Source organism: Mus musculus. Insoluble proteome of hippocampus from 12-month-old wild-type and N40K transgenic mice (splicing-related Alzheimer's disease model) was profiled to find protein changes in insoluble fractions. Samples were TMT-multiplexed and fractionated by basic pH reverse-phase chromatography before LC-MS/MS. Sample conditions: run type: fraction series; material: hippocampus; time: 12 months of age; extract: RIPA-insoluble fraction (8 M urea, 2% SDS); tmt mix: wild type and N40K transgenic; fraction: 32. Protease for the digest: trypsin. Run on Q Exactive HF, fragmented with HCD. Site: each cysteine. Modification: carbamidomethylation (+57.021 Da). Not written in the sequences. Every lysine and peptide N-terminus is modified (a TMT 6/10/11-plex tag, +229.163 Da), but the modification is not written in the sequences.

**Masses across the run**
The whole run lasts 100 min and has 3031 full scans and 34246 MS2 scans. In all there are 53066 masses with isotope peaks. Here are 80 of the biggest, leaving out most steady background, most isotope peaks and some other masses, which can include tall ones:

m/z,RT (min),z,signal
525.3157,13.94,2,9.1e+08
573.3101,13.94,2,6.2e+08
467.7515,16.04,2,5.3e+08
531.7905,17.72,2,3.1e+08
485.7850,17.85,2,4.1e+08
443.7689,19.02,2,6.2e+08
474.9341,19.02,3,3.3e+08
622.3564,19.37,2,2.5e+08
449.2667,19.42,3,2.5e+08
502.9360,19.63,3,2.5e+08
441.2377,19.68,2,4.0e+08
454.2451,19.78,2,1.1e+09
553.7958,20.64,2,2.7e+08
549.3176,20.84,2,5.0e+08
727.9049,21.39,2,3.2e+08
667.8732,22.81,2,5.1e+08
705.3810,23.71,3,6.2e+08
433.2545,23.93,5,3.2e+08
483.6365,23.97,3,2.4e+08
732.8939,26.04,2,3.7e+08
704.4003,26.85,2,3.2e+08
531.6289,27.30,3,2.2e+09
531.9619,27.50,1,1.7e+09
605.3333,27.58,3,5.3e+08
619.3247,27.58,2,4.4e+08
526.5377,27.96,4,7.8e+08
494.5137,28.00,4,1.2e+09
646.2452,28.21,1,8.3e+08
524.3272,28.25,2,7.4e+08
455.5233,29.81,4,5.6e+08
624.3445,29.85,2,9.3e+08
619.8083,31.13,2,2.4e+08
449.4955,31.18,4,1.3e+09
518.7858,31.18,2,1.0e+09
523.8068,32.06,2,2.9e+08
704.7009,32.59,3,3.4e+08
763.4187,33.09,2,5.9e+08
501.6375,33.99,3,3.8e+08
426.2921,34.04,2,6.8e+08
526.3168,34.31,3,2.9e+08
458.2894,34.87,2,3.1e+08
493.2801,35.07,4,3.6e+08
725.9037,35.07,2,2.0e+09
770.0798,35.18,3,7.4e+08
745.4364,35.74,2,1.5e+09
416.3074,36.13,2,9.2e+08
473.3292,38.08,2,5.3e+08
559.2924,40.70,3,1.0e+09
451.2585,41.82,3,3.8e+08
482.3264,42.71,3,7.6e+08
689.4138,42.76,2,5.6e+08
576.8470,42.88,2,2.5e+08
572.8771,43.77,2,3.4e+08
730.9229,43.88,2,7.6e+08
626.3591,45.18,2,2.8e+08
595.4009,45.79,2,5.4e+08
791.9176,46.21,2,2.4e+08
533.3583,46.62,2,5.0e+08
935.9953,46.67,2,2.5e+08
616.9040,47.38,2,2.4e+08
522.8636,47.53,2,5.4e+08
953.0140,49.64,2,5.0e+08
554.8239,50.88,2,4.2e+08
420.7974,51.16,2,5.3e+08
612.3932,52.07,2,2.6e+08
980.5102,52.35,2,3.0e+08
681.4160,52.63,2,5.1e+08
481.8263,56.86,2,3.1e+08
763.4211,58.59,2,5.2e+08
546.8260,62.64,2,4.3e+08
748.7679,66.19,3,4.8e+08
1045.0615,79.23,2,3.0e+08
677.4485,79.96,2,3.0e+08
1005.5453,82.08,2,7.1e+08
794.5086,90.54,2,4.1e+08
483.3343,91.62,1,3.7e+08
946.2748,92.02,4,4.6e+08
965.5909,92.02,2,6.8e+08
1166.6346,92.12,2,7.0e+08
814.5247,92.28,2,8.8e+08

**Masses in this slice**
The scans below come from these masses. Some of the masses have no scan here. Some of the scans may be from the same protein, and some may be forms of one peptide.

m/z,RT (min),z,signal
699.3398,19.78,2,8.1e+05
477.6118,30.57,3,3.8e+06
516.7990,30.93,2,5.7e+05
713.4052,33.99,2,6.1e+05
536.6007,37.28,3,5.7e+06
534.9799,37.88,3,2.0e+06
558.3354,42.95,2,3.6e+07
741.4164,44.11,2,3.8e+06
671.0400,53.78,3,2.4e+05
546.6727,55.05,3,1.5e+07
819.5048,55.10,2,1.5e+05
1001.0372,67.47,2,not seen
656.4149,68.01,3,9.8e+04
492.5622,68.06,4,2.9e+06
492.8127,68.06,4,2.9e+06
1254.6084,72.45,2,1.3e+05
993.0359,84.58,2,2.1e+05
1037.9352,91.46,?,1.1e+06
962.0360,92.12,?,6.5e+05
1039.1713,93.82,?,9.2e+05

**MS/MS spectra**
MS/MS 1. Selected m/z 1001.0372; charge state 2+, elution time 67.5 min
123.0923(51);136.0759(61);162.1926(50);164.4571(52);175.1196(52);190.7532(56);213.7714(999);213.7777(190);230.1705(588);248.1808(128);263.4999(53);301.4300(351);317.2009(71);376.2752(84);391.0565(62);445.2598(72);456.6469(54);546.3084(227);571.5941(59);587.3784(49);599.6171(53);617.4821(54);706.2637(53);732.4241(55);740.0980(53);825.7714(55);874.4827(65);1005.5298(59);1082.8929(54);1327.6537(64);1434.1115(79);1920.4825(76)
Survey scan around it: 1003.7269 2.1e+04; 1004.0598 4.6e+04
Sequence: SQTLSQMTVM[+15.9949]LCK (confidence 0.80) / SQTLSQM[+15.9949]TVMLCK (confidence 0.05)
Localization is not certain.
Assignments (top candidate): tag ion = 230.17 | b1 = 317.20 | y1 = 376.28 | b2 = 445.26 | b3 = 546.31 | y4-CH4SO = 732.42 | b6 = 874.48 | b7 = 1005.53

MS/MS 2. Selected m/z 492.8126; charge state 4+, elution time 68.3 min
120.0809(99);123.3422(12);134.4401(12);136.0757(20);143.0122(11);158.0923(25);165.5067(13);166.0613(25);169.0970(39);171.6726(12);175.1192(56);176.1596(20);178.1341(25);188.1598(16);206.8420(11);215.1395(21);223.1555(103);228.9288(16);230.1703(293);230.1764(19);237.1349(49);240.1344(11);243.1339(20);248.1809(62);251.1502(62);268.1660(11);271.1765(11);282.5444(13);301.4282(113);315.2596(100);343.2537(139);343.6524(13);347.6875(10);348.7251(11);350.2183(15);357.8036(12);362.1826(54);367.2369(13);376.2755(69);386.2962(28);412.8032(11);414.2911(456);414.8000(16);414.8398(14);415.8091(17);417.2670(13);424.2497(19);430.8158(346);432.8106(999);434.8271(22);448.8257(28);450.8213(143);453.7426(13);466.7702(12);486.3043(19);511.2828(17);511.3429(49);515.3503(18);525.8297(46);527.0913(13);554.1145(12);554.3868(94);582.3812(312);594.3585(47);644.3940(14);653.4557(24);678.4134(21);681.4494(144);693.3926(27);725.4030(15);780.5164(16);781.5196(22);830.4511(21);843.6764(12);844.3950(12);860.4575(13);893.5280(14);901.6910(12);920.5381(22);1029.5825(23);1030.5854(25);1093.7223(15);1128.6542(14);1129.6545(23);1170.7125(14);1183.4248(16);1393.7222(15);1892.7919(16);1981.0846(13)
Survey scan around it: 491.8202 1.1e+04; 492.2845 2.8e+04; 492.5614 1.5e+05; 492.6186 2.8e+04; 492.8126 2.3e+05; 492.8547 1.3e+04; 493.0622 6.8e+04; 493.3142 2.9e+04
Sequence: IAPAVVHIELYRK isolated at M+1 (confidence 0.99)
Assignments: imm Y = 136.08 | tag ion = 230.17 | int APA = 240.13 | int PAV = 268.17 | a1 = 315.26 | b1 = 343.25 | int VHI = 350.22 | int PAVV = 367.24 | y1 = 376.28 | a2 = 386.30 | b2 = 414.29 | y10+++ = 486.30 | b3 = 511.34 | y2-NH3 = 515.35 | y6++ = 525.83 | a4 = 554.39 | b4 = 582.38 | y7++ = 594.36 | a5 = 653.46 | y3-NH3 = 678.41 | b5 = 681.45 | b6 = 780.52 | b6 M+1 = 781.52 | y5-NH3 = 920.54

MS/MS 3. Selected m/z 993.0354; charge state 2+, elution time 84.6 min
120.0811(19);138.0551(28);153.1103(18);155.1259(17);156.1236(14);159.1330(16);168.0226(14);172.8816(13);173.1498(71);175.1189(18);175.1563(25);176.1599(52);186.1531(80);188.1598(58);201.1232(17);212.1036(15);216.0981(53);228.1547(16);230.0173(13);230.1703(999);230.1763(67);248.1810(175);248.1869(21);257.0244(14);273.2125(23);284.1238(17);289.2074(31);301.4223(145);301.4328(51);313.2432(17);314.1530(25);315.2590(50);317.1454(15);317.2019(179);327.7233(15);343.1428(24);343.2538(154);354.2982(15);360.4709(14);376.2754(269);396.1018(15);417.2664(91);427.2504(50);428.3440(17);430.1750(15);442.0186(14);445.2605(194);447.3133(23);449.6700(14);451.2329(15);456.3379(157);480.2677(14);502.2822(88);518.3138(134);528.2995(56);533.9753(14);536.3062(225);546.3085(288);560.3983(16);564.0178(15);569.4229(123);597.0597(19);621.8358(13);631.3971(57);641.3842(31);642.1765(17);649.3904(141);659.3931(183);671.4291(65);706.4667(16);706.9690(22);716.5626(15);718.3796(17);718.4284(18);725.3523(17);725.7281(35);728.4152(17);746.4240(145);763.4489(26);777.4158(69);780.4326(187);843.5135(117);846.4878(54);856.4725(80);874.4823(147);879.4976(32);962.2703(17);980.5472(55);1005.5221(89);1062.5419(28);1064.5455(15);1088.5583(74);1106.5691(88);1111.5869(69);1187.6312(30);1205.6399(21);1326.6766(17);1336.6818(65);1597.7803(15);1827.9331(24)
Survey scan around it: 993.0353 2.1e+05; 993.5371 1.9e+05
Sequence: SQTLSQMTVMLCK (confidence 0.99)
Assignments: int LS = 201.12 | int SQ = 216.10 | tag ion = 230.17 | a1 = 289.21 | b1 = 317.20 | y1 = 376.28 | a2 = 417.27 | b2-H2O = 427.25 | b2 = 445.26 | a3 = 518.31 | b3-H2O = 528.30 | y2 = 536.31 | b3 = 546.31 | a4 = 631.40 | b4-H2O = 641.38 | y3 = 649.39 | b4 = 659.39 | a5 = 718.43 | b5-H2O = 728.42 | b5 = 746.42 | y4 = 780.43 | a6 = 846.49 | b6-H2O = 856.47 | b6 = 874.48 | y5 = 879.50 | y6 = 980.55 | b7 = 1005.52 | b8-H2O = 1088.56 | b8 = 1106.57 | y7 = 1111.59 | b9-H2O = 1187.63 | b9 = 1205.64 | y9 = 1326.68 | b10 = 1336.68

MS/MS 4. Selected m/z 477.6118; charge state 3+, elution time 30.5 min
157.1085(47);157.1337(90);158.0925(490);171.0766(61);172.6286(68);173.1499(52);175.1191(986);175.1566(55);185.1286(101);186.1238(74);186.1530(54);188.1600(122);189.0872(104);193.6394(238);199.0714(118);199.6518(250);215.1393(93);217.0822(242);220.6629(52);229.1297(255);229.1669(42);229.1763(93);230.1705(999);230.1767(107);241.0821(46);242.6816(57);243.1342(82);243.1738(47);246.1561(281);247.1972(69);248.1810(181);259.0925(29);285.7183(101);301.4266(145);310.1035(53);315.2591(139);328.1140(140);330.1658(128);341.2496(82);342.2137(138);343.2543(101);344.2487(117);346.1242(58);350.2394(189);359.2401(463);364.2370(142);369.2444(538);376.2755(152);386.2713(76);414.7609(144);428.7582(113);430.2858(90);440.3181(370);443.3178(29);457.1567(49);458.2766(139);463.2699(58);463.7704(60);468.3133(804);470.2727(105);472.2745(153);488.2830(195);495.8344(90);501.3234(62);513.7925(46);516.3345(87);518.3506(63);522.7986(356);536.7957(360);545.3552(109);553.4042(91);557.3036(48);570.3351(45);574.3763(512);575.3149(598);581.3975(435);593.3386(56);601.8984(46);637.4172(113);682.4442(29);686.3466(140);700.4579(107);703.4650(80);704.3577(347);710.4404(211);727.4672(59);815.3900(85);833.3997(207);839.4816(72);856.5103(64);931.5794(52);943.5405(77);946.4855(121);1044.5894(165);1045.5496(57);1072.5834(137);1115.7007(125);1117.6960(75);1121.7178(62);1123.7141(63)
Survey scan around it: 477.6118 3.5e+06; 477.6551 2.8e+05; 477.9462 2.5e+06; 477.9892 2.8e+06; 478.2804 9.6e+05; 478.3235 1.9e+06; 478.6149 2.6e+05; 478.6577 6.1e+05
Sequence: RVLEESELAR (confidence 0.99)
Assignments: y1-H2O = 157.11 | int LA-CO = 157.13 | y1-NH3 = 158.09 | y1 = 175.12 | int LA = 185.13 | int ES-CO = 189.09 | b1++ = 193.64 | int ES-H2O = 199.07 | int LE-CO = 215.14 | int ES = 217.08 | y2-NH3 = 229.13 | tag ion = 230.17 | int EE-H2O = 241.08 | int LE = 243.13 | b2++ = 243.17 | y2 = 246.16 | int EE = 259.09 | int EES-H2O = 328.11 | int SEL = 330.17 | y3-NH3 = 342.21 | int EES = 346.12 | y3 = 359.24 | b4++ = 364.24 | b1 = 386.27 | b5++ = 428.76 | b6-H2O++ = 463.27 | b6-H2O++ M+1 = 463.77 | b2-NH3 = 468.31 | y4-H2O = 470.27 | b6++ = 472.27 | y4 = 488.28 | b7++ = 536.80 | y5-H2O = 557.30 | y5 = 575.31 | b3-NH3 = 581.40 | b8++ = 593.34 | y6-H2O = 686.35 | y6 = 704.36 | b4-NH3 = 710.44 | b4 = 727.47 | y7-H2O = 815.39 | y7 = 833.40 | b5-NH3 = 839.48 | b5 = 856.51 | b6 = 943.54 | y8 = 946.49 | a7 = 1044.59 | y9 = 1045.55 | b7 = 1072.58

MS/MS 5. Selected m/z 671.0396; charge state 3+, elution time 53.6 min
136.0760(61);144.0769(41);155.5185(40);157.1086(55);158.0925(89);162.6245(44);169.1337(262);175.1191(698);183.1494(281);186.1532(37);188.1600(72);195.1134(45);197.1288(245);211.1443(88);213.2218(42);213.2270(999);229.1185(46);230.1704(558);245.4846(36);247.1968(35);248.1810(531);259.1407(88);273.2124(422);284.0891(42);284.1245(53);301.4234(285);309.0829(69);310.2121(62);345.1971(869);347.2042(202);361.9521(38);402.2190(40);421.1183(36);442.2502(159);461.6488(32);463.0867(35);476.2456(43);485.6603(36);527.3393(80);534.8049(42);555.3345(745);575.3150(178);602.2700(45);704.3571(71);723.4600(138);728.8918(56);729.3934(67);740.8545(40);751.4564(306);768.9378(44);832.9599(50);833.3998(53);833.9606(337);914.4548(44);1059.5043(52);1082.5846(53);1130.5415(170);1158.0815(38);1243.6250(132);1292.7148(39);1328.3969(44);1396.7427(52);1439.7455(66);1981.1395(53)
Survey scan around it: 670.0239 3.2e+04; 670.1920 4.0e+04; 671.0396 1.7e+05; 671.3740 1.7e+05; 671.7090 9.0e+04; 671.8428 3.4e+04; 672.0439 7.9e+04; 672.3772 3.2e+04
Sequence: DPLPVIASREEVEATR (confidence 0.99)
Assignments: y1-H2O = 157.11 | y1-NH3 = 158.09 | int PV-CO = 169.13 | y1 = 175.12 | int PL-CO = 183.15 | int PV = 197.13 | int PL = 211.14 | int EV = 229.12 | tag ion = 230.17 | y2-NH3 = 259.14 | int LPV = 310.21 | b1 = 345.20 | y3 = 347.20 | b2 = 442.25 | y4 = 476.25 | a3 = 527.34 | b3 = 555.33 | y5 = 575.32 | y6 = 704.36 | a5 = 723.46 | y13++ = 728.89 | y13++ M+1 = 729.39 | b5 = 751.46 | b13++ = 832.96 | y7 = 833.40 | y15++ = 833.96 | y9-NH3 = 1059.50 | y10-NH3 = 1130.54 | y11-NH3 = 1243.63 | y13-NH3 = 1439.75

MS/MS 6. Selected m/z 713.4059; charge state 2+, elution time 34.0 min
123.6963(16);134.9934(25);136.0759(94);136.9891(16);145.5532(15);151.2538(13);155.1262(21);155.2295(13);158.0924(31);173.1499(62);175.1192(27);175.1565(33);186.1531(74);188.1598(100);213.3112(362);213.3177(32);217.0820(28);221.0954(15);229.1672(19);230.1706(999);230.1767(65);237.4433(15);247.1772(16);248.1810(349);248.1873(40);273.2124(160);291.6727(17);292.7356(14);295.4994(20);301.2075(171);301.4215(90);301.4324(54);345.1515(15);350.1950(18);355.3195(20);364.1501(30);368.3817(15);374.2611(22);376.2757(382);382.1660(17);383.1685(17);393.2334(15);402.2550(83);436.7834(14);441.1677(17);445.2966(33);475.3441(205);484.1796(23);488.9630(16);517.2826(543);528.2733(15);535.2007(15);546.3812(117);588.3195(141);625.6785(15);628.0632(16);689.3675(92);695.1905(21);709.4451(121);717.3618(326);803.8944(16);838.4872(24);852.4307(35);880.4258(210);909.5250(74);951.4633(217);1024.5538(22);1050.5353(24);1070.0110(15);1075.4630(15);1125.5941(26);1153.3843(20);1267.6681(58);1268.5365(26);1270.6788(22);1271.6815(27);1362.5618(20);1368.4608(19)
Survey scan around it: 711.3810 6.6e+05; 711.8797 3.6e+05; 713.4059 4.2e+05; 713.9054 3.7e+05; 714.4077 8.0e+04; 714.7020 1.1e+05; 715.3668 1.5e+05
Sequence: ATDAEYAVK (confidence 0.99)
Assignments: imm Y = 136.08 | int TD = 217.08 | tag ion = 230.17 | a1 = 273.21 | b1 = 301.21 | int AEY = 364.15 | a2 = 374.26 | y1 = 376.28 | b2 = 402.26 | y2 = 475.34 | b3 = 517.28 | y3 = 546.38 | b4 = 588.32 | a5 = 689.37 | y4 = 709.45 | b5 = 717.36 | y5 = 838.49 | a6 = 852.43 | b6 = 880.43 | y6 = 909.53 | b7 = 951.46 | y7 = 1024.55 | b8 = 1050.54 | y8 = 1125.59

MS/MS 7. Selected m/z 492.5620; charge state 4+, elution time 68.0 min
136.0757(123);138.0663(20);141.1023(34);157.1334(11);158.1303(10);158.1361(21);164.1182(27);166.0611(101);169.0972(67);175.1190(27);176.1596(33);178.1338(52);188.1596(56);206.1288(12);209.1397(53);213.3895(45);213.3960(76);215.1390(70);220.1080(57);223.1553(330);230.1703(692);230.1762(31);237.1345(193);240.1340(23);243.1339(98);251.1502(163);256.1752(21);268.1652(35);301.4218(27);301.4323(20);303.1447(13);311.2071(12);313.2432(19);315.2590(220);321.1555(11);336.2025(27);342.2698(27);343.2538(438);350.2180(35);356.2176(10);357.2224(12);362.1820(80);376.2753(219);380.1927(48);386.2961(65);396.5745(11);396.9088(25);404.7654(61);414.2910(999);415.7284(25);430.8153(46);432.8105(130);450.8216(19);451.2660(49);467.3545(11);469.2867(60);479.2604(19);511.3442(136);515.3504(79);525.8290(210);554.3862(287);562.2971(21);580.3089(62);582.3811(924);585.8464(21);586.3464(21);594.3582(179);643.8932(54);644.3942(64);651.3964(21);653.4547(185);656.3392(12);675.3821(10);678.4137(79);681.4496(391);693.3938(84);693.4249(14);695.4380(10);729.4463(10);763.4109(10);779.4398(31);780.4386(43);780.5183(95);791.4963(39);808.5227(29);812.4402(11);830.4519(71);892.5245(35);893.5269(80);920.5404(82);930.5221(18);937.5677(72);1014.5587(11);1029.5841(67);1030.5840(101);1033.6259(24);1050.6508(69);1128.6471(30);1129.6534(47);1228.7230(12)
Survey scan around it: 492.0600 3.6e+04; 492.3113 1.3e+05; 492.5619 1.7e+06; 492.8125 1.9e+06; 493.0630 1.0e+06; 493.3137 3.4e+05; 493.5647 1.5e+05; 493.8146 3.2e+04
Sequence: IAPAVVHIELYRK (confidence 0.99)
Assignments: imm Y = 136.08 | int AP-CO = 141.10 | int AP = 169.10 | int VH-CO = 209.14 | int IE-CO = 215.14 | int HI-CO = 223.16 | tag ion = 230.17 | int VH = 237.13 | int APA = 240.13 | int IE = 243.13 | int HI = 251.15 | int PAV = 268.17 | a1 = 315.26 | int VVH = 336.20 | b1 = 343.25 | int VHI = 350.22 | int IEL = 356.22 | int HIE-H2O = 362.18 | y1 = 376.28 | int HIE = 380.19 | a2 = 386.30 | y7+++ = 396.57 | y4++ = 404.77 | b2 = 414.29 | y5++ = 469.29 | int VHIE = 479.26 | b3 = 511.34 | y2-NH3 = 515.35 | y6++ = 525.83 | a4 = 554.39 | int ELYR = 562.30 | b4 = 582.38 | y7-NH3++ = 585.85 | y7-NH3++ M+1 = 586.35 | y7++ = 594.36 | y8++ = 643.89 | y8++ M+1 = 644.39 | a5 = 653.45 | y3-NH3 = 678.41 | b5 = 681.45 | y9++ = 693.42 | y3 = 695.44 | b6 = 780.52 | y4-NH3 = 791.50 | y4 = 808.52 | y5-NH3 = 920.54 | y5 = 937.57 | y6-NH3 = 1033.63 | y6 = 1050.65

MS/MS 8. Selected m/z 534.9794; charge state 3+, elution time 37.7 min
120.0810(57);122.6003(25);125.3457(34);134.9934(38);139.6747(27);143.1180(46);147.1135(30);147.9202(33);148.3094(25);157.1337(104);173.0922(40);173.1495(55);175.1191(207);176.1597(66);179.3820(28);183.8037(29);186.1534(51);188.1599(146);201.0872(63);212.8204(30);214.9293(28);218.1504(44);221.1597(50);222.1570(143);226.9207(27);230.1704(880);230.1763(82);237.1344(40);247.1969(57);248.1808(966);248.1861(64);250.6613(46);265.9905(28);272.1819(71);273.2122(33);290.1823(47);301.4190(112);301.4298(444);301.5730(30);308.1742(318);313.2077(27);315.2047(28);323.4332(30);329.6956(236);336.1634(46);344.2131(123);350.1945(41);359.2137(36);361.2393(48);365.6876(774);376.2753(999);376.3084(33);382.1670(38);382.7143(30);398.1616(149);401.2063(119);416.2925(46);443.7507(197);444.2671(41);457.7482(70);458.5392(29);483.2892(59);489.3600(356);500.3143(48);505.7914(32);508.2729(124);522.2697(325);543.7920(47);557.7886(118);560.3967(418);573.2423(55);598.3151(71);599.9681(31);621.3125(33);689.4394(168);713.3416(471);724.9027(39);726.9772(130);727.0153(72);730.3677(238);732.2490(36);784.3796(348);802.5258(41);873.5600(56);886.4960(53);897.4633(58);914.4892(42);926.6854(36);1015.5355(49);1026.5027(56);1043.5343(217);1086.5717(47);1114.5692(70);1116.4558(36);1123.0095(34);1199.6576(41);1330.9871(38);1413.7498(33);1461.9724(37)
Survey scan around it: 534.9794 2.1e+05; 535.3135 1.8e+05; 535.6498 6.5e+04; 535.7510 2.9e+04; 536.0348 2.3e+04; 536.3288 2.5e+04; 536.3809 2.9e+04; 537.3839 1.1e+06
Sequence: NRDDALEAIK (confidence 0.99)
Assignments: int EA-CO = 173.09 | int EA = 201.09 | tag ion = 230.17 | b2++ = 250.66 | b3++ = 308.17 | b1 = 344.21 | b4++ = 365.69 | y1 = 376.28 | b5++ = 401.21 | b6++ = 457.75 | b2-NH3 = 483.29 | y2 = 489.36 | b2 = 500.31 | b7++ = 522.27 | y8-NH3++ = 543.79 | b8++ = 557.79 | y3 = 560.40 | b3-NH3 = 598.32 | y4 = 689.44 | b4-NH3 = 713.34 | b4 = 730.37 | b5-NH3 = 784.38 | y5 = 802.53 | y6 = 873.56 | a6 = 886.50 | b6-NH3 = 897.46 | b6 = 914.49 | a7 = 1015.54 | b7-NH3 = 1026.50 | b7 = 1043.53 | a8 = 1086.57 | b8 = 1114.57

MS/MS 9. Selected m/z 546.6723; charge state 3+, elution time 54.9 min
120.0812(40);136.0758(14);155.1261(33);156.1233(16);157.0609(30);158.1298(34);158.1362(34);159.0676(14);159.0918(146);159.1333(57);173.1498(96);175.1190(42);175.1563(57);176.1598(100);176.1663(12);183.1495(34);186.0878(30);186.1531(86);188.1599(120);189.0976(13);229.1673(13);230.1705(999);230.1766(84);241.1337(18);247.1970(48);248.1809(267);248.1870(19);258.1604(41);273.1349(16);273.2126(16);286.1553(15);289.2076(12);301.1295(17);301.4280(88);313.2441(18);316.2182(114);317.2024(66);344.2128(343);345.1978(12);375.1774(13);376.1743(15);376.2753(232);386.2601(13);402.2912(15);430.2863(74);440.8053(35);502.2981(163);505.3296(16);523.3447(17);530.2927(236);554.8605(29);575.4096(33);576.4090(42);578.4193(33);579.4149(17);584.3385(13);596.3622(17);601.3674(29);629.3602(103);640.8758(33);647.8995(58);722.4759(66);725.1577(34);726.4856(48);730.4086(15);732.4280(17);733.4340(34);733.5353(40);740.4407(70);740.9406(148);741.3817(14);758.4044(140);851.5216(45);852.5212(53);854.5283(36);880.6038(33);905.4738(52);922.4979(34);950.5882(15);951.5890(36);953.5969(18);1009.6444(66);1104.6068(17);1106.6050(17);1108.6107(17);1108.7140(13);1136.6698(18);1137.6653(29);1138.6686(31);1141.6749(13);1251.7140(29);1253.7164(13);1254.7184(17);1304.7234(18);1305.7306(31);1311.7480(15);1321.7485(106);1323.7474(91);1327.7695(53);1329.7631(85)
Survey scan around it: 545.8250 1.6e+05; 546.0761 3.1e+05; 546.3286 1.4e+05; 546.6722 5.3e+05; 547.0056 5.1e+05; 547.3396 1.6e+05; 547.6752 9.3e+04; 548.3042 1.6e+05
Sequence: NWVEFKK (confidence 0.99)
Assignments: imm F = 120.08 | imm W = 159.09 | tag ion = 230.17 | a1 = 316.22 | b1 = 344.21 | y1 = 376.28 | y3++ = 440.81 | a2 = 502.30 | y4++ = 505.33 | b2 = 530.29 | y5++ = 554.86 | a3 = 601.37 | b3 = 629.36 | y6++ = 647.90 | a4 = 730.41 | y2 = 733.54 | b4-NH3 = 741.38 | b4 = 758.40 | y3 = 880.60 | b5 = 905.47 | y4 = 1009.64 | y5 = 1108.71

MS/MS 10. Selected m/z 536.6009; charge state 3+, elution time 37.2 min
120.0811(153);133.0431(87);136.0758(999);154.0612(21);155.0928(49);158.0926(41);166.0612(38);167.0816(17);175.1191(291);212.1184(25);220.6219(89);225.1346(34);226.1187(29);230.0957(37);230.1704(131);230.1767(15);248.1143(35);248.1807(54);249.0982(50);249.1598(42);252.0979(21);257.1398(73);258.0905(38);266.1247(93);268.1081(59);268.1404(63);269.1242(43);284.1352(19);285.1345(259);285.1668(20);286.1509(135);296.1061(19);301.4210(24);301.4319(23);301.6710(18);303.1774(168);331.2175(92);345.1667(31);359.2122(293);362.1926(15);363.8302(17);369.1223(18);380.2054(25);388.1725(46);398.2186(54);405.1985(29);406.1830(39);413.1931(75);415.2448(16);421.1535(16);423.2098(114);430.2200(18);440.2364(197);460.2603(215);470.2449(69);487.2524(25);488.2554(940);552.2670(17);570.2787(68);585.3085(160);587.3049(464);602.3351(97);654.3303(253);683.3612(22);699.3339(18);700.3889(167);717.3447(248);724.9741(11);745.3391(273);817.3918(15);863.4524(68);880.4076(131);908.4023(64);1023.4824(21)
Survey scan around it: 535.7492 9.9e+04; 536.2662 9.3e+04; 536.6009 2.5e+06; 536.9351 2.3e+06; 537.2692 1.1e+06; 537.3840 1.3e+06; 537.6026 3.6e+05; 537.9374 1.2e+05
Sequence: EEPCYIFHQR (confidence 0.99)
Assignments: imm F = 120.08 | imm C(cam) = 133.04 | imm Y = 136.08 | y1-NH3 = 158.09 | y1 = 175.12 | y3++ = 220.62 | int PC-CO = 230.10 | tag ion = 230.17 | int FH-CO = 257.14 | int PC = 258.09 | int HQ = 266.12 | int FH = 285.13 | y2-H2O = 285.17 | y2-NH3 = 286.15 | y2 = 303.18 | a1 = 331.22 | b1 = 359.21 | int IFH = 398.22 | int FHQ = 413.19 | int PCY = 421.15 | y3-NH3 = 423.21 | y3 = 440.24 | a2 = 460.26 | b2-H2O = 470.24 | b2 = 488.26 | y4-NH3 = 570.28 | b3 = 585.31 | y4 = 587.30 | y5-NH3 = 683.36 | y5 = 700.39 | b9++ = 717.34 | b4 = 745.34 | y6 = 863.45 | a5 = 880.41 | b5 = 908.40 | y7 = 1023.48

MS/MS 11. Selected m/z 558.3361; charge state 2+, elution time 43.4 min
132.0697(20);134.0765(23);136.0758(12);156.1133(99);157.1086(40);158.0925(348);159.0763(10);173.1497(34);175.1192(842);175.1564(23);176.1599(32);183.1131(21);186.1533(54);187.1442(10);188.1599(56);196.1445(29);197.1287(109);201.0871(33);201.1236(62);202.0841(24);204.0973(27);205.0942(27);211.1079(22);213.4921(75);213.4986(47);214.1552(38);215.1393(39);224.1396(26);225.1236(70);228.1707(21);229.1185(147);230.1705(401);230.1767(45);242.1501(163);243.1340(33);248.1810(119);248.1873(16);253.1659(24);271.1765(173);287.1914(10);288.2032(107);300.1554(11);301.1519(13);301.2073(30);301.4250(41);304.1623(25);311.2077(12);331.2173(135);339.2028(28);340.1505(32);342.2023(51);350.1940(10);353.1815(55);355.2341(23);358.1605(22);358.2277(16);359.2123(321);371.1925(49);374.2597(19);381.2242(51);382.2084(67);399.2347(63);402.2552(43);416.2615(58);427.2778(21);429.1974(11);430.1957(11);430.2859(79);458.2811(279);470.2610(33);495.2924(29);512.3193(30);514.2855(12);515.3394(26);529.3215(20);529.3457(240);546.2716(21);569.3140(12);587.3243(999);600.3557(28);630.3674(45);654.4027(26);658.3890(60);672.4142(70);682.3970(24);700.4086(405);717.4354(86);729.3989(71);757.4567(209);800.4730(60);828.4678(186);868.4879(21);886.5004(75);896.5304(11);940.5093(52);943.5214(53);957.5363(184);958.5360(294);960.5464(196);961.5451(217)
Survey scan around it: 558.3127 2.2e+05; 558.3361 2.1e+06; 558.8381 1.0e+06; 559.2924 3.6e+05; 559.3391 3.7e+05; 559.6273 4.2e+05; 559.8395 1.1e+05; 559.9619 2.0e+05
Sequence: EVELQLR (confidence 0.99)
Assignments: y1-H2O = 157.11 | y1-NH3 = 158.09 | y1 = 175.12 | int VE-CO = 201.12 | int VE-H2O = 211.11 | int LQ-CO = 214.16 | int EL-CO = 215.14 | int EL-H2O = 225.12 | int VE = 229.12 | tag ion = 230.17 | int LQ = 242.15 | int EL = 243.13 | y2-NH3 = 271.18 | y2 = 288.20 | a1 = 331.22 | int VEL = 342.20 | int ELQ-H2O = 353.18 | int LQL = 355.23 | b1 = 359.21 | int ELQ = 371.19 | y3-NH3 = 399.23 | y3 = 416.26 | a2 = 430.29 | b2 = 458.28 | int VELQ = 470.26 | y4-NH3 = 512.32 | y4 = 529.35 | b3-H2O = 569.31 | b3 = 587.32 | y5 = 658.39 | a4 = 672.41 | b4-H2O = 682.40 | b4 = 700.41 | y6 = 757.46 | a5 = 800.47 | b5 = 828.47

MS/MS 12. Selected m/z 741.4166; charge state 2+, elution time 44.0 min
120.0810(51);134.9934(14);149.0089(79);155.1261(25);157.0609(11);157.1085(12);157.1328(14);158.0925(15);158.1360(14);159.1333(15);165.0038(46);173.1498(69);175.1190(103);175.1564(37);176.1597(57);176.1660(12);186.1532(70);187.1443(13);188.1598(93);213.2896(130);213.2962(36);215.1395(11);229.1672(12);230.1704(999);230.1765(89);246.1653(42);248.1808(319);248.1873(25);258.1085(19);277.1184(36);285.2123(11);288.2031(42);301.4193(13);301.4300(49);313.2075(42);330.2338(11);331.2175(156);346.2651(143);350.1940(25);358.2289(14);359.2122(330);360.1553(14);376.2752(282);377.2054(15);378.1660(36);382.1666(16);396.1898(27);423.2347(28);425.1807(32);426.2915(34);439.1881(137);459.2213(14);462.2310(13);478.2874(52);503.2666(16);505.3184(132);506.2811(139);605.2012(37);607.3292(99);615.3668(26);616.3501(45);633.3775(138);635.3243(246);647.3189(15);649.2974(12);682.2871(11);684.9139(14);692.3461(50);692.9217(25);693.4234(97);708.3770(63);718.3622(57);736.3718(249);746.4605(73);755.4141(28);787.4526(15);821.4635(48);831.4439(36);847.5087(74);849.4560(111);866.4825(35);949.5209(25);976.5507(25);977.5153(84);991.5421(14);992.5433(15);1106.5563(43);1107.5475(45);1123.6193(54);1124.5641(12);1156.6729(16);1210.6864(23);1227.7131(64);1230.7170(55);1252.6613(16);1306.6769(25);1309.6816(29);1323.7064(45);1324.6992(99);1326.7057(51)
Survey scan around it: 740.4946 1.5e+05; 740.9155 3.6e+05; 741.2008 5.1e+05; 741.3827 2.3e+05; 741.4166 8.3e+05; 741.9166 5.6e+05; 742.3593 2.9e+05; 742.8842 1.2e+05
Sequence: EFETLQEK (confidence 0.99)
Assignments: imm F = 120.08 | tag ion = 230.17 | a1 = 331.22 | b1 = 359.21 | int FET-H2O = 360.16 | y1 = 376.28 | int FET = 378.17 | a2 = 478.29 | y2 = 505.32 | b2 = 506.28 | a3 = 607.33 | y3-H2O = 615.37 | y3-NH3 = 616.35 | y3 = 633.38 | b3 = 635.32 | a4 = 708.38 | b4-H2O = 718.36 | b4 = 736.37 | y4 = 746.46 | a5 = 821.46 | b5-H2O = 831.44 | y5 = 847.51 | b5 = 849.46 | a6 = 949.52 | y6 = 976.55 | b6 = 977.52 | b7 = 1106.56 | y7 = 1123.62

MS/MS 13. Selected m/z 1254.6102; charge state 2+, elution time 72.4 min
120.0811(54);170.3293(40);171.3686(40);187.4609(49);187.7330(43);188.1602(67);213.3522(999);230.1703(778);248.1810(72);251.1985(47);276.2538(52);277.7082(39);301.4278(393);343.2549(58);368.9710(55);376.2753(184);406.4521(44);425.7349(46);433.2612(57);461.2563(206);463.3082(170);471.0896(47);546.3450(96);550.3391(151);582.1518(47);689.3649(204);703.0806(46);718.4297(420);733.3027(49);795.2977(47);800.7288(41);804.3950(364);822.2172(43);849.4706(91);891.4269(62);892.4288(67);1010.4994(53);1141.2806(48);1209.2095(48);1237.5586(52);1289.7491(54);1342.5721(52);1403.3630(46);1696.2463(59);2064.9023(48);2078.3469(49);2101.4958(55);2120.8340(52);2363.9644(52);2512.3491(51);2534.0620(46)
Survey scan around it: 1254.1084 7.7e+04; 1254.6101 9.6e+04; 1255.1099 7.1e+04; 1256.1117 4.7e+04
Sequence: SGSIDDSFTDFQEMPASSK isolated at M+1 (confidence 0.98)
Assignments: imm F = 120.08 | tag ion = 230.17 | y1 = 376.28 | a3 = 433.26 | b3 = 461.26 | y2 = 463.31 | y3 = 550.34 | b5 = 689.36 | y5 = 718.43 | b6 = 804.40 | y6 = 849.47 | b7 = 891.43 | b7 M+1 = 892.43

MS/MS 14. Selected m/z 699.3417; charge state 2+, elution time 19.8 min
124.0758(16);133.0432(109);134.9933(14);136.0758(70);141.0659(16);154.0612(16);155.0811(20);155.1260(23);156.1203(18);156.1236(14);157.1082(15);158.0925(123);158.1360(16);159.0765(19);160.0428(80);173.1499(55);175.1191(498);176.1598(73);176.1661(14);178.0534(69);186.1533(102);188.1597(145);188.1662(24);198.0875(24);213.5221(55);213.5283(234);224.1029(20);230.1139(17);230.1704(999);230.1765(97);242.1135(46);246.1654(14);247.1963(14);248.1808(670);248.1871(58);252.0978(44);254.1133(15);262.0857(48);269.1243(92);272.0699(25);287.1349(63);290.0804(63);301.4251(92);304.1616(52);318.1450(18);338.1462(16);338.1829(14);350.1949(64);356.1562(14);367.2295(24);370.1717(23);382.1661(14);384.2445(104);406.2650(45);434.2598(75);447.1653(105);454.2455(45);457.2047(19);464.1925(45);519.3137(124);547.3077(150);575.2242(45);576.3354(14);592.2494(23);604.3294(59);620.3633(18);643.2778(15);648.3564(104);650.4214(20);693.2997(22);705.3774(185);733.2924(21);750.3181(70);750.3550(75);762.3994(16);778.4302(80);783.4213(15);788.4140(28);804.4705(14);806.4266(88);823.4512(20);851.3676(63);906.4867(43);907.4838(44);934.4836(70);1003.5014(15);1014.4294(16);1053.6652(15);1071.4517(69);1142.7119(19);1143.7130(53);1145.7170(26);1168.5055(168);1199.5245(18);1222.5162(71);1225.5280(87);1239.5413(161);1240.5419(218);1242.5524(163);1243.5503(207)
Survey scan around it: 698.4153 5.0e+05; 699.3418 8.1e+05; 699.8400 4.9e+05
Sequence: PGYTGTQCER (confidence 0.99)
Assignments: imm C(cam) = 133.04 | imm Y = 136.08 | y1-H2O = 157.11 | y1-NH3 = 158.09 | y1 = 175.12 | tag ion = 230.17 | y2-NH3 = 287.13 | y2 = 304.16 | y5-H2O++ = 338.15 | b2 = 384.24 | y3-NH3 = 447.17 | y3 = 464.19 | a3 = 519.31 | b3 = 547.31 | y4-NH3 = 575.22 | y4 = 592.25 | a4 = 620.36 | b4 = 648.36 | y5 = 693.30 | b5 = 705.38 | y6-NH3 = 733.29 | y6 = 750.32 | a6 = 778.43 | b6-H2O = 788.41 | b6 = 806.43 | y7 = 851.37 | a7 = 906.49 | a7 M+1 = 907.48 | b7 = 934.48 | y8 = 1014.43 | y9 = 1071.45

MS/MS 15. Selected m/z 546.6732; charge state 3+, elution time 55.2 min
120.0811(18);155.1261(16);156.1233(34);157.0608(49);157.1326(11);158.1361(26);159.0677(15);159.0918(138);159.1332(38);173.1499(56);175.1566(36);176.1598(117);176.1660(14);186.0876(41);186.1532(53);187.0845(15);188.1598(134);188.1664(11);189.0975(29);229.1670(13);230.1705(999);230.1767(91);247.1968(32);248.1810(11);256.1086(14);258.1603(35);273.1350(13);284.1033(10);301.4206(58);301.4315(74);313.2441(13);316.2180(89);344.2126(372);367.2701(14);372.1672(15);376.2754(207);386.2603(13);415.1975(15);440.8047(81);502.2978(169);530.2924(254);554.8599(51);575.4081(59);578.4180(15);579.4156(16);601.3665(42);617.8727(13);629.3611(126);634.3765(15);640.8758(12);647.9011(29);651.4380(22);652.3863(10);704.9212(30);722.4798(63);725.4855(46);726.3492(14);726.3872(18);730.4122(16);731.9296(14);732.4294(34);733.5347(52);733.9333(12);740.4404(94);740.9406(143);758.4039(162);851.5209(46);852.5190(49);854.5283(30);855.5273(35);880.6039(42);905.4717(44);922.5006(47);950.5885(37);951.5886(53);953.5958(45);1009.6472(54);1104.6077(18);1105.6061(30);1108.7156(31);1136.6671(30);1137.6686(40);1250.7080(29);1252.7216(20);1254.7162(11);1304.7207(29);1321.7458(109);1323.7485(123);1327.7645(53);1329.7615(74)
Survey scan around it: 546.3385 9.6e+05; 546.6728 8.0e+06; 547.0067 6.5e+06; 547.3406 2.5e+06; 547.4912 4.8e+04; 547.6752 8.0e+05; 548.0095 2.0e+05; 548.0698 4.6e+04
Same precursor as scan 9 and at about the same time. Recurring here: that scan's y1, y2, y3, y3++, y4, y5, y5++ and y6++.
Sequence: NWVEFKK (confidence 0.99)
Assignments: imm F = 120.08 | imm W = 159.09 | tag ion = 230.17 | a1 = 316.22 | b1 = 344.21 | y2++ = 367.27 | y1 = 376.28 | int WVE = 415.20 | y3++ = 440.80 | a2 = 502.30 | b2 = 530.29 | y5++ = 554.86 | a3 = 601.37 | b3 = 629.36 | int EFK = 634.38 | y6++ = 647.90 | a4 = 730.41 | y2 = 733.53 | b4 = 758.40 | y3 = 880.60 | b5 = 905.47 | y4 = 1009.65 | y5 = 1108.72

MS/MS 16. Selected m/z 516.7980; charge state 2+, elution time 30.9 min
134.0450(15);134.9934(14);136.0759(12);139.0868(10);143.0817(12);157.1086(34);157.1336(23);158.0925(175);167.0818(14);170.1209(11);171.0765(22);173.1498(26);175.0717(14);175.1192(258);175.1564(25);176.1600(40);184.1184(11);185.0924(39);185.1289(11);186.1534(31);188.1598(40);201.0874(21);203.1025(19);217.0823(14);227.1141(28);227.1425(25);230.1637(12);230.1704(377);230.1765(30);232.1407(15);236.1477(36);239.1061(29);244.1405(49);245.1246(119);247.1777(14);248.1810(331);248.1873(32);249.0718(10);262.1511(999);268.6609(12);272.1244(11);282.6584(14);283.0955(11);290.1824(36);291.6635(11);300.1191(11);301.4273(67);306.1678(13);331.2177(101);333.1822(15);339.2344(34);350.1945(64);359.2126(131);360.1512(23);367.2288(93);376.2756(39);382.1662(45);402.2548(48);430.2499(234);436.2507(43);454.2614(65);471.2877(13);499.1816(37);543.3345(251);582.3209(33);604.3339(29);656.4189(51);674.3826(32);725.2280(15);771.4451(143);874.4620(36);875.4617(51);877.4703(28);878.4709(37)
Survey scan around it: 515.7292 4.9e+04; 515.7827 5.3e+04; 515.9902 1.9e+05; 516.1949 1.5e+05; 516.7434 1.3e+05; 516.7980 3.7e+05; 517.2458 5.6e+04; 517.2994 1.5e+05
Sequence: EALLDSR (confidence 0.98)
Assignments: y1-H2O = 157.11 | int AL-CO = 157.13 | y1-NH3 = 158.09 | y1 = 175.12 | int AL = 185.13 | tag ion = 230.17 | y2-H2O = 244.14 | y2-NH3 = 245.12 | y2 = 262.15 | a1 = 331.22 | b1 = 359.21 | y3-NH3 = 360.15 | a2 = 402.25 | b2 = 430.25 | b3 = 543.33 | b4 = 656.42 | y6 = 674.38 | b5 = 771.45

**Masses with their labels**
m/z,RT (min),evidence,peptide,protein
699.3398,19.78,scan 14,PGYTGTQCER,Lama3
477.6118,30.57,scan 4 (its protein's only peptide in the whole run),RVLEESELAR,Ppp1r9b (rests on one peptide)
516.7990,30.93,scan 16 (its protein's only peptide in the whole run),EALLDSR,Xpo4 (rests on one peptide)
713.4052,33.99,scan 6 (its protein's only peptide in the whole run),ATDAEYAVK,Rps6ka2 (rests on one peptide)
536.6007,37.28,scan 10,EEPCYIFHQR,Mrpl37
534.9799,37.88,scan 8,NRDDALEAIK,Synrg
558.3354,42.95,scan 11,EVELQLR,Lama3
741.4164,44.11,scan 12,EFETLQEK,Lama3
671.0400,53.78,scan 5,DPLPVIASREEVEATR,Mrpl37
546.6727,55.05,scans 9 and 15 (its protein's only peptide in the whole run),NWVEFKK,Arc (rests on one peptide)
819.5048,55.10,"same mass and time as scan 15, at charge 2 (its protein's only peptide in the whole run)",NWVEFKK,Arc (rests on one peptide)
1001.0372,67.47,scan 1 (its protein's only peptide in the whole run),SQTLSQMTVM[+15.9949]LCK (site uncertain),Fam114a2 (rests on one peptide)
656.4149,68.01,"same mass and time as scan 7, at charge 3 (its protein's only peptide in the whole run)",IAPAVVHIELYRK,Htra1 (rests on one peptide)
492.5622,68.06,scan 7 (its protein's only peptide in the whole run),IAPAVVHIELYRK,Htra1 (rests on one peptide)
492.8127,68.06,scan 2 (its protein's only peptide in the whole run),IAPAVVHIELYRK isolated at M+1,Htra1 (rests on one peptide)
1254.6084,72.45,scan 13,SGSIDDSFTDFQEMPASSK isolated at M+1,Synrg
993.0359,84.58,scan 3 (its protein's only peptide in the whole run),SQTLSQMTVMLCK,Fam114a2 (rests on one peptide)
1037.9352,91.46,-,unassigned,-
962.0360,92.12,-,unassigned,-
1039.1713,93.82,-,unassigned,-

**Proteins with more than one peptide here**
- Scans 5 and 10: 2 peptides of Large ribosomal subunit protein mL37 (Mrpl37, Q921S7). These scans cover residues 101-110 and 234-249 of its 423 residues.
- Scans 8 and 13: 2 peptides of Synergin gamma (Synrg, Q5SV85). These scans cover residues 162-171 and 465-483 of its 1306 residues.
- Scans 11, 12 and 14: 3 peptides of Laminin subunit alpha-3 (Lama3, Q61789). These scans cover residues 941-947, 1756-1765 and 1898-1905 of its 3330 residues.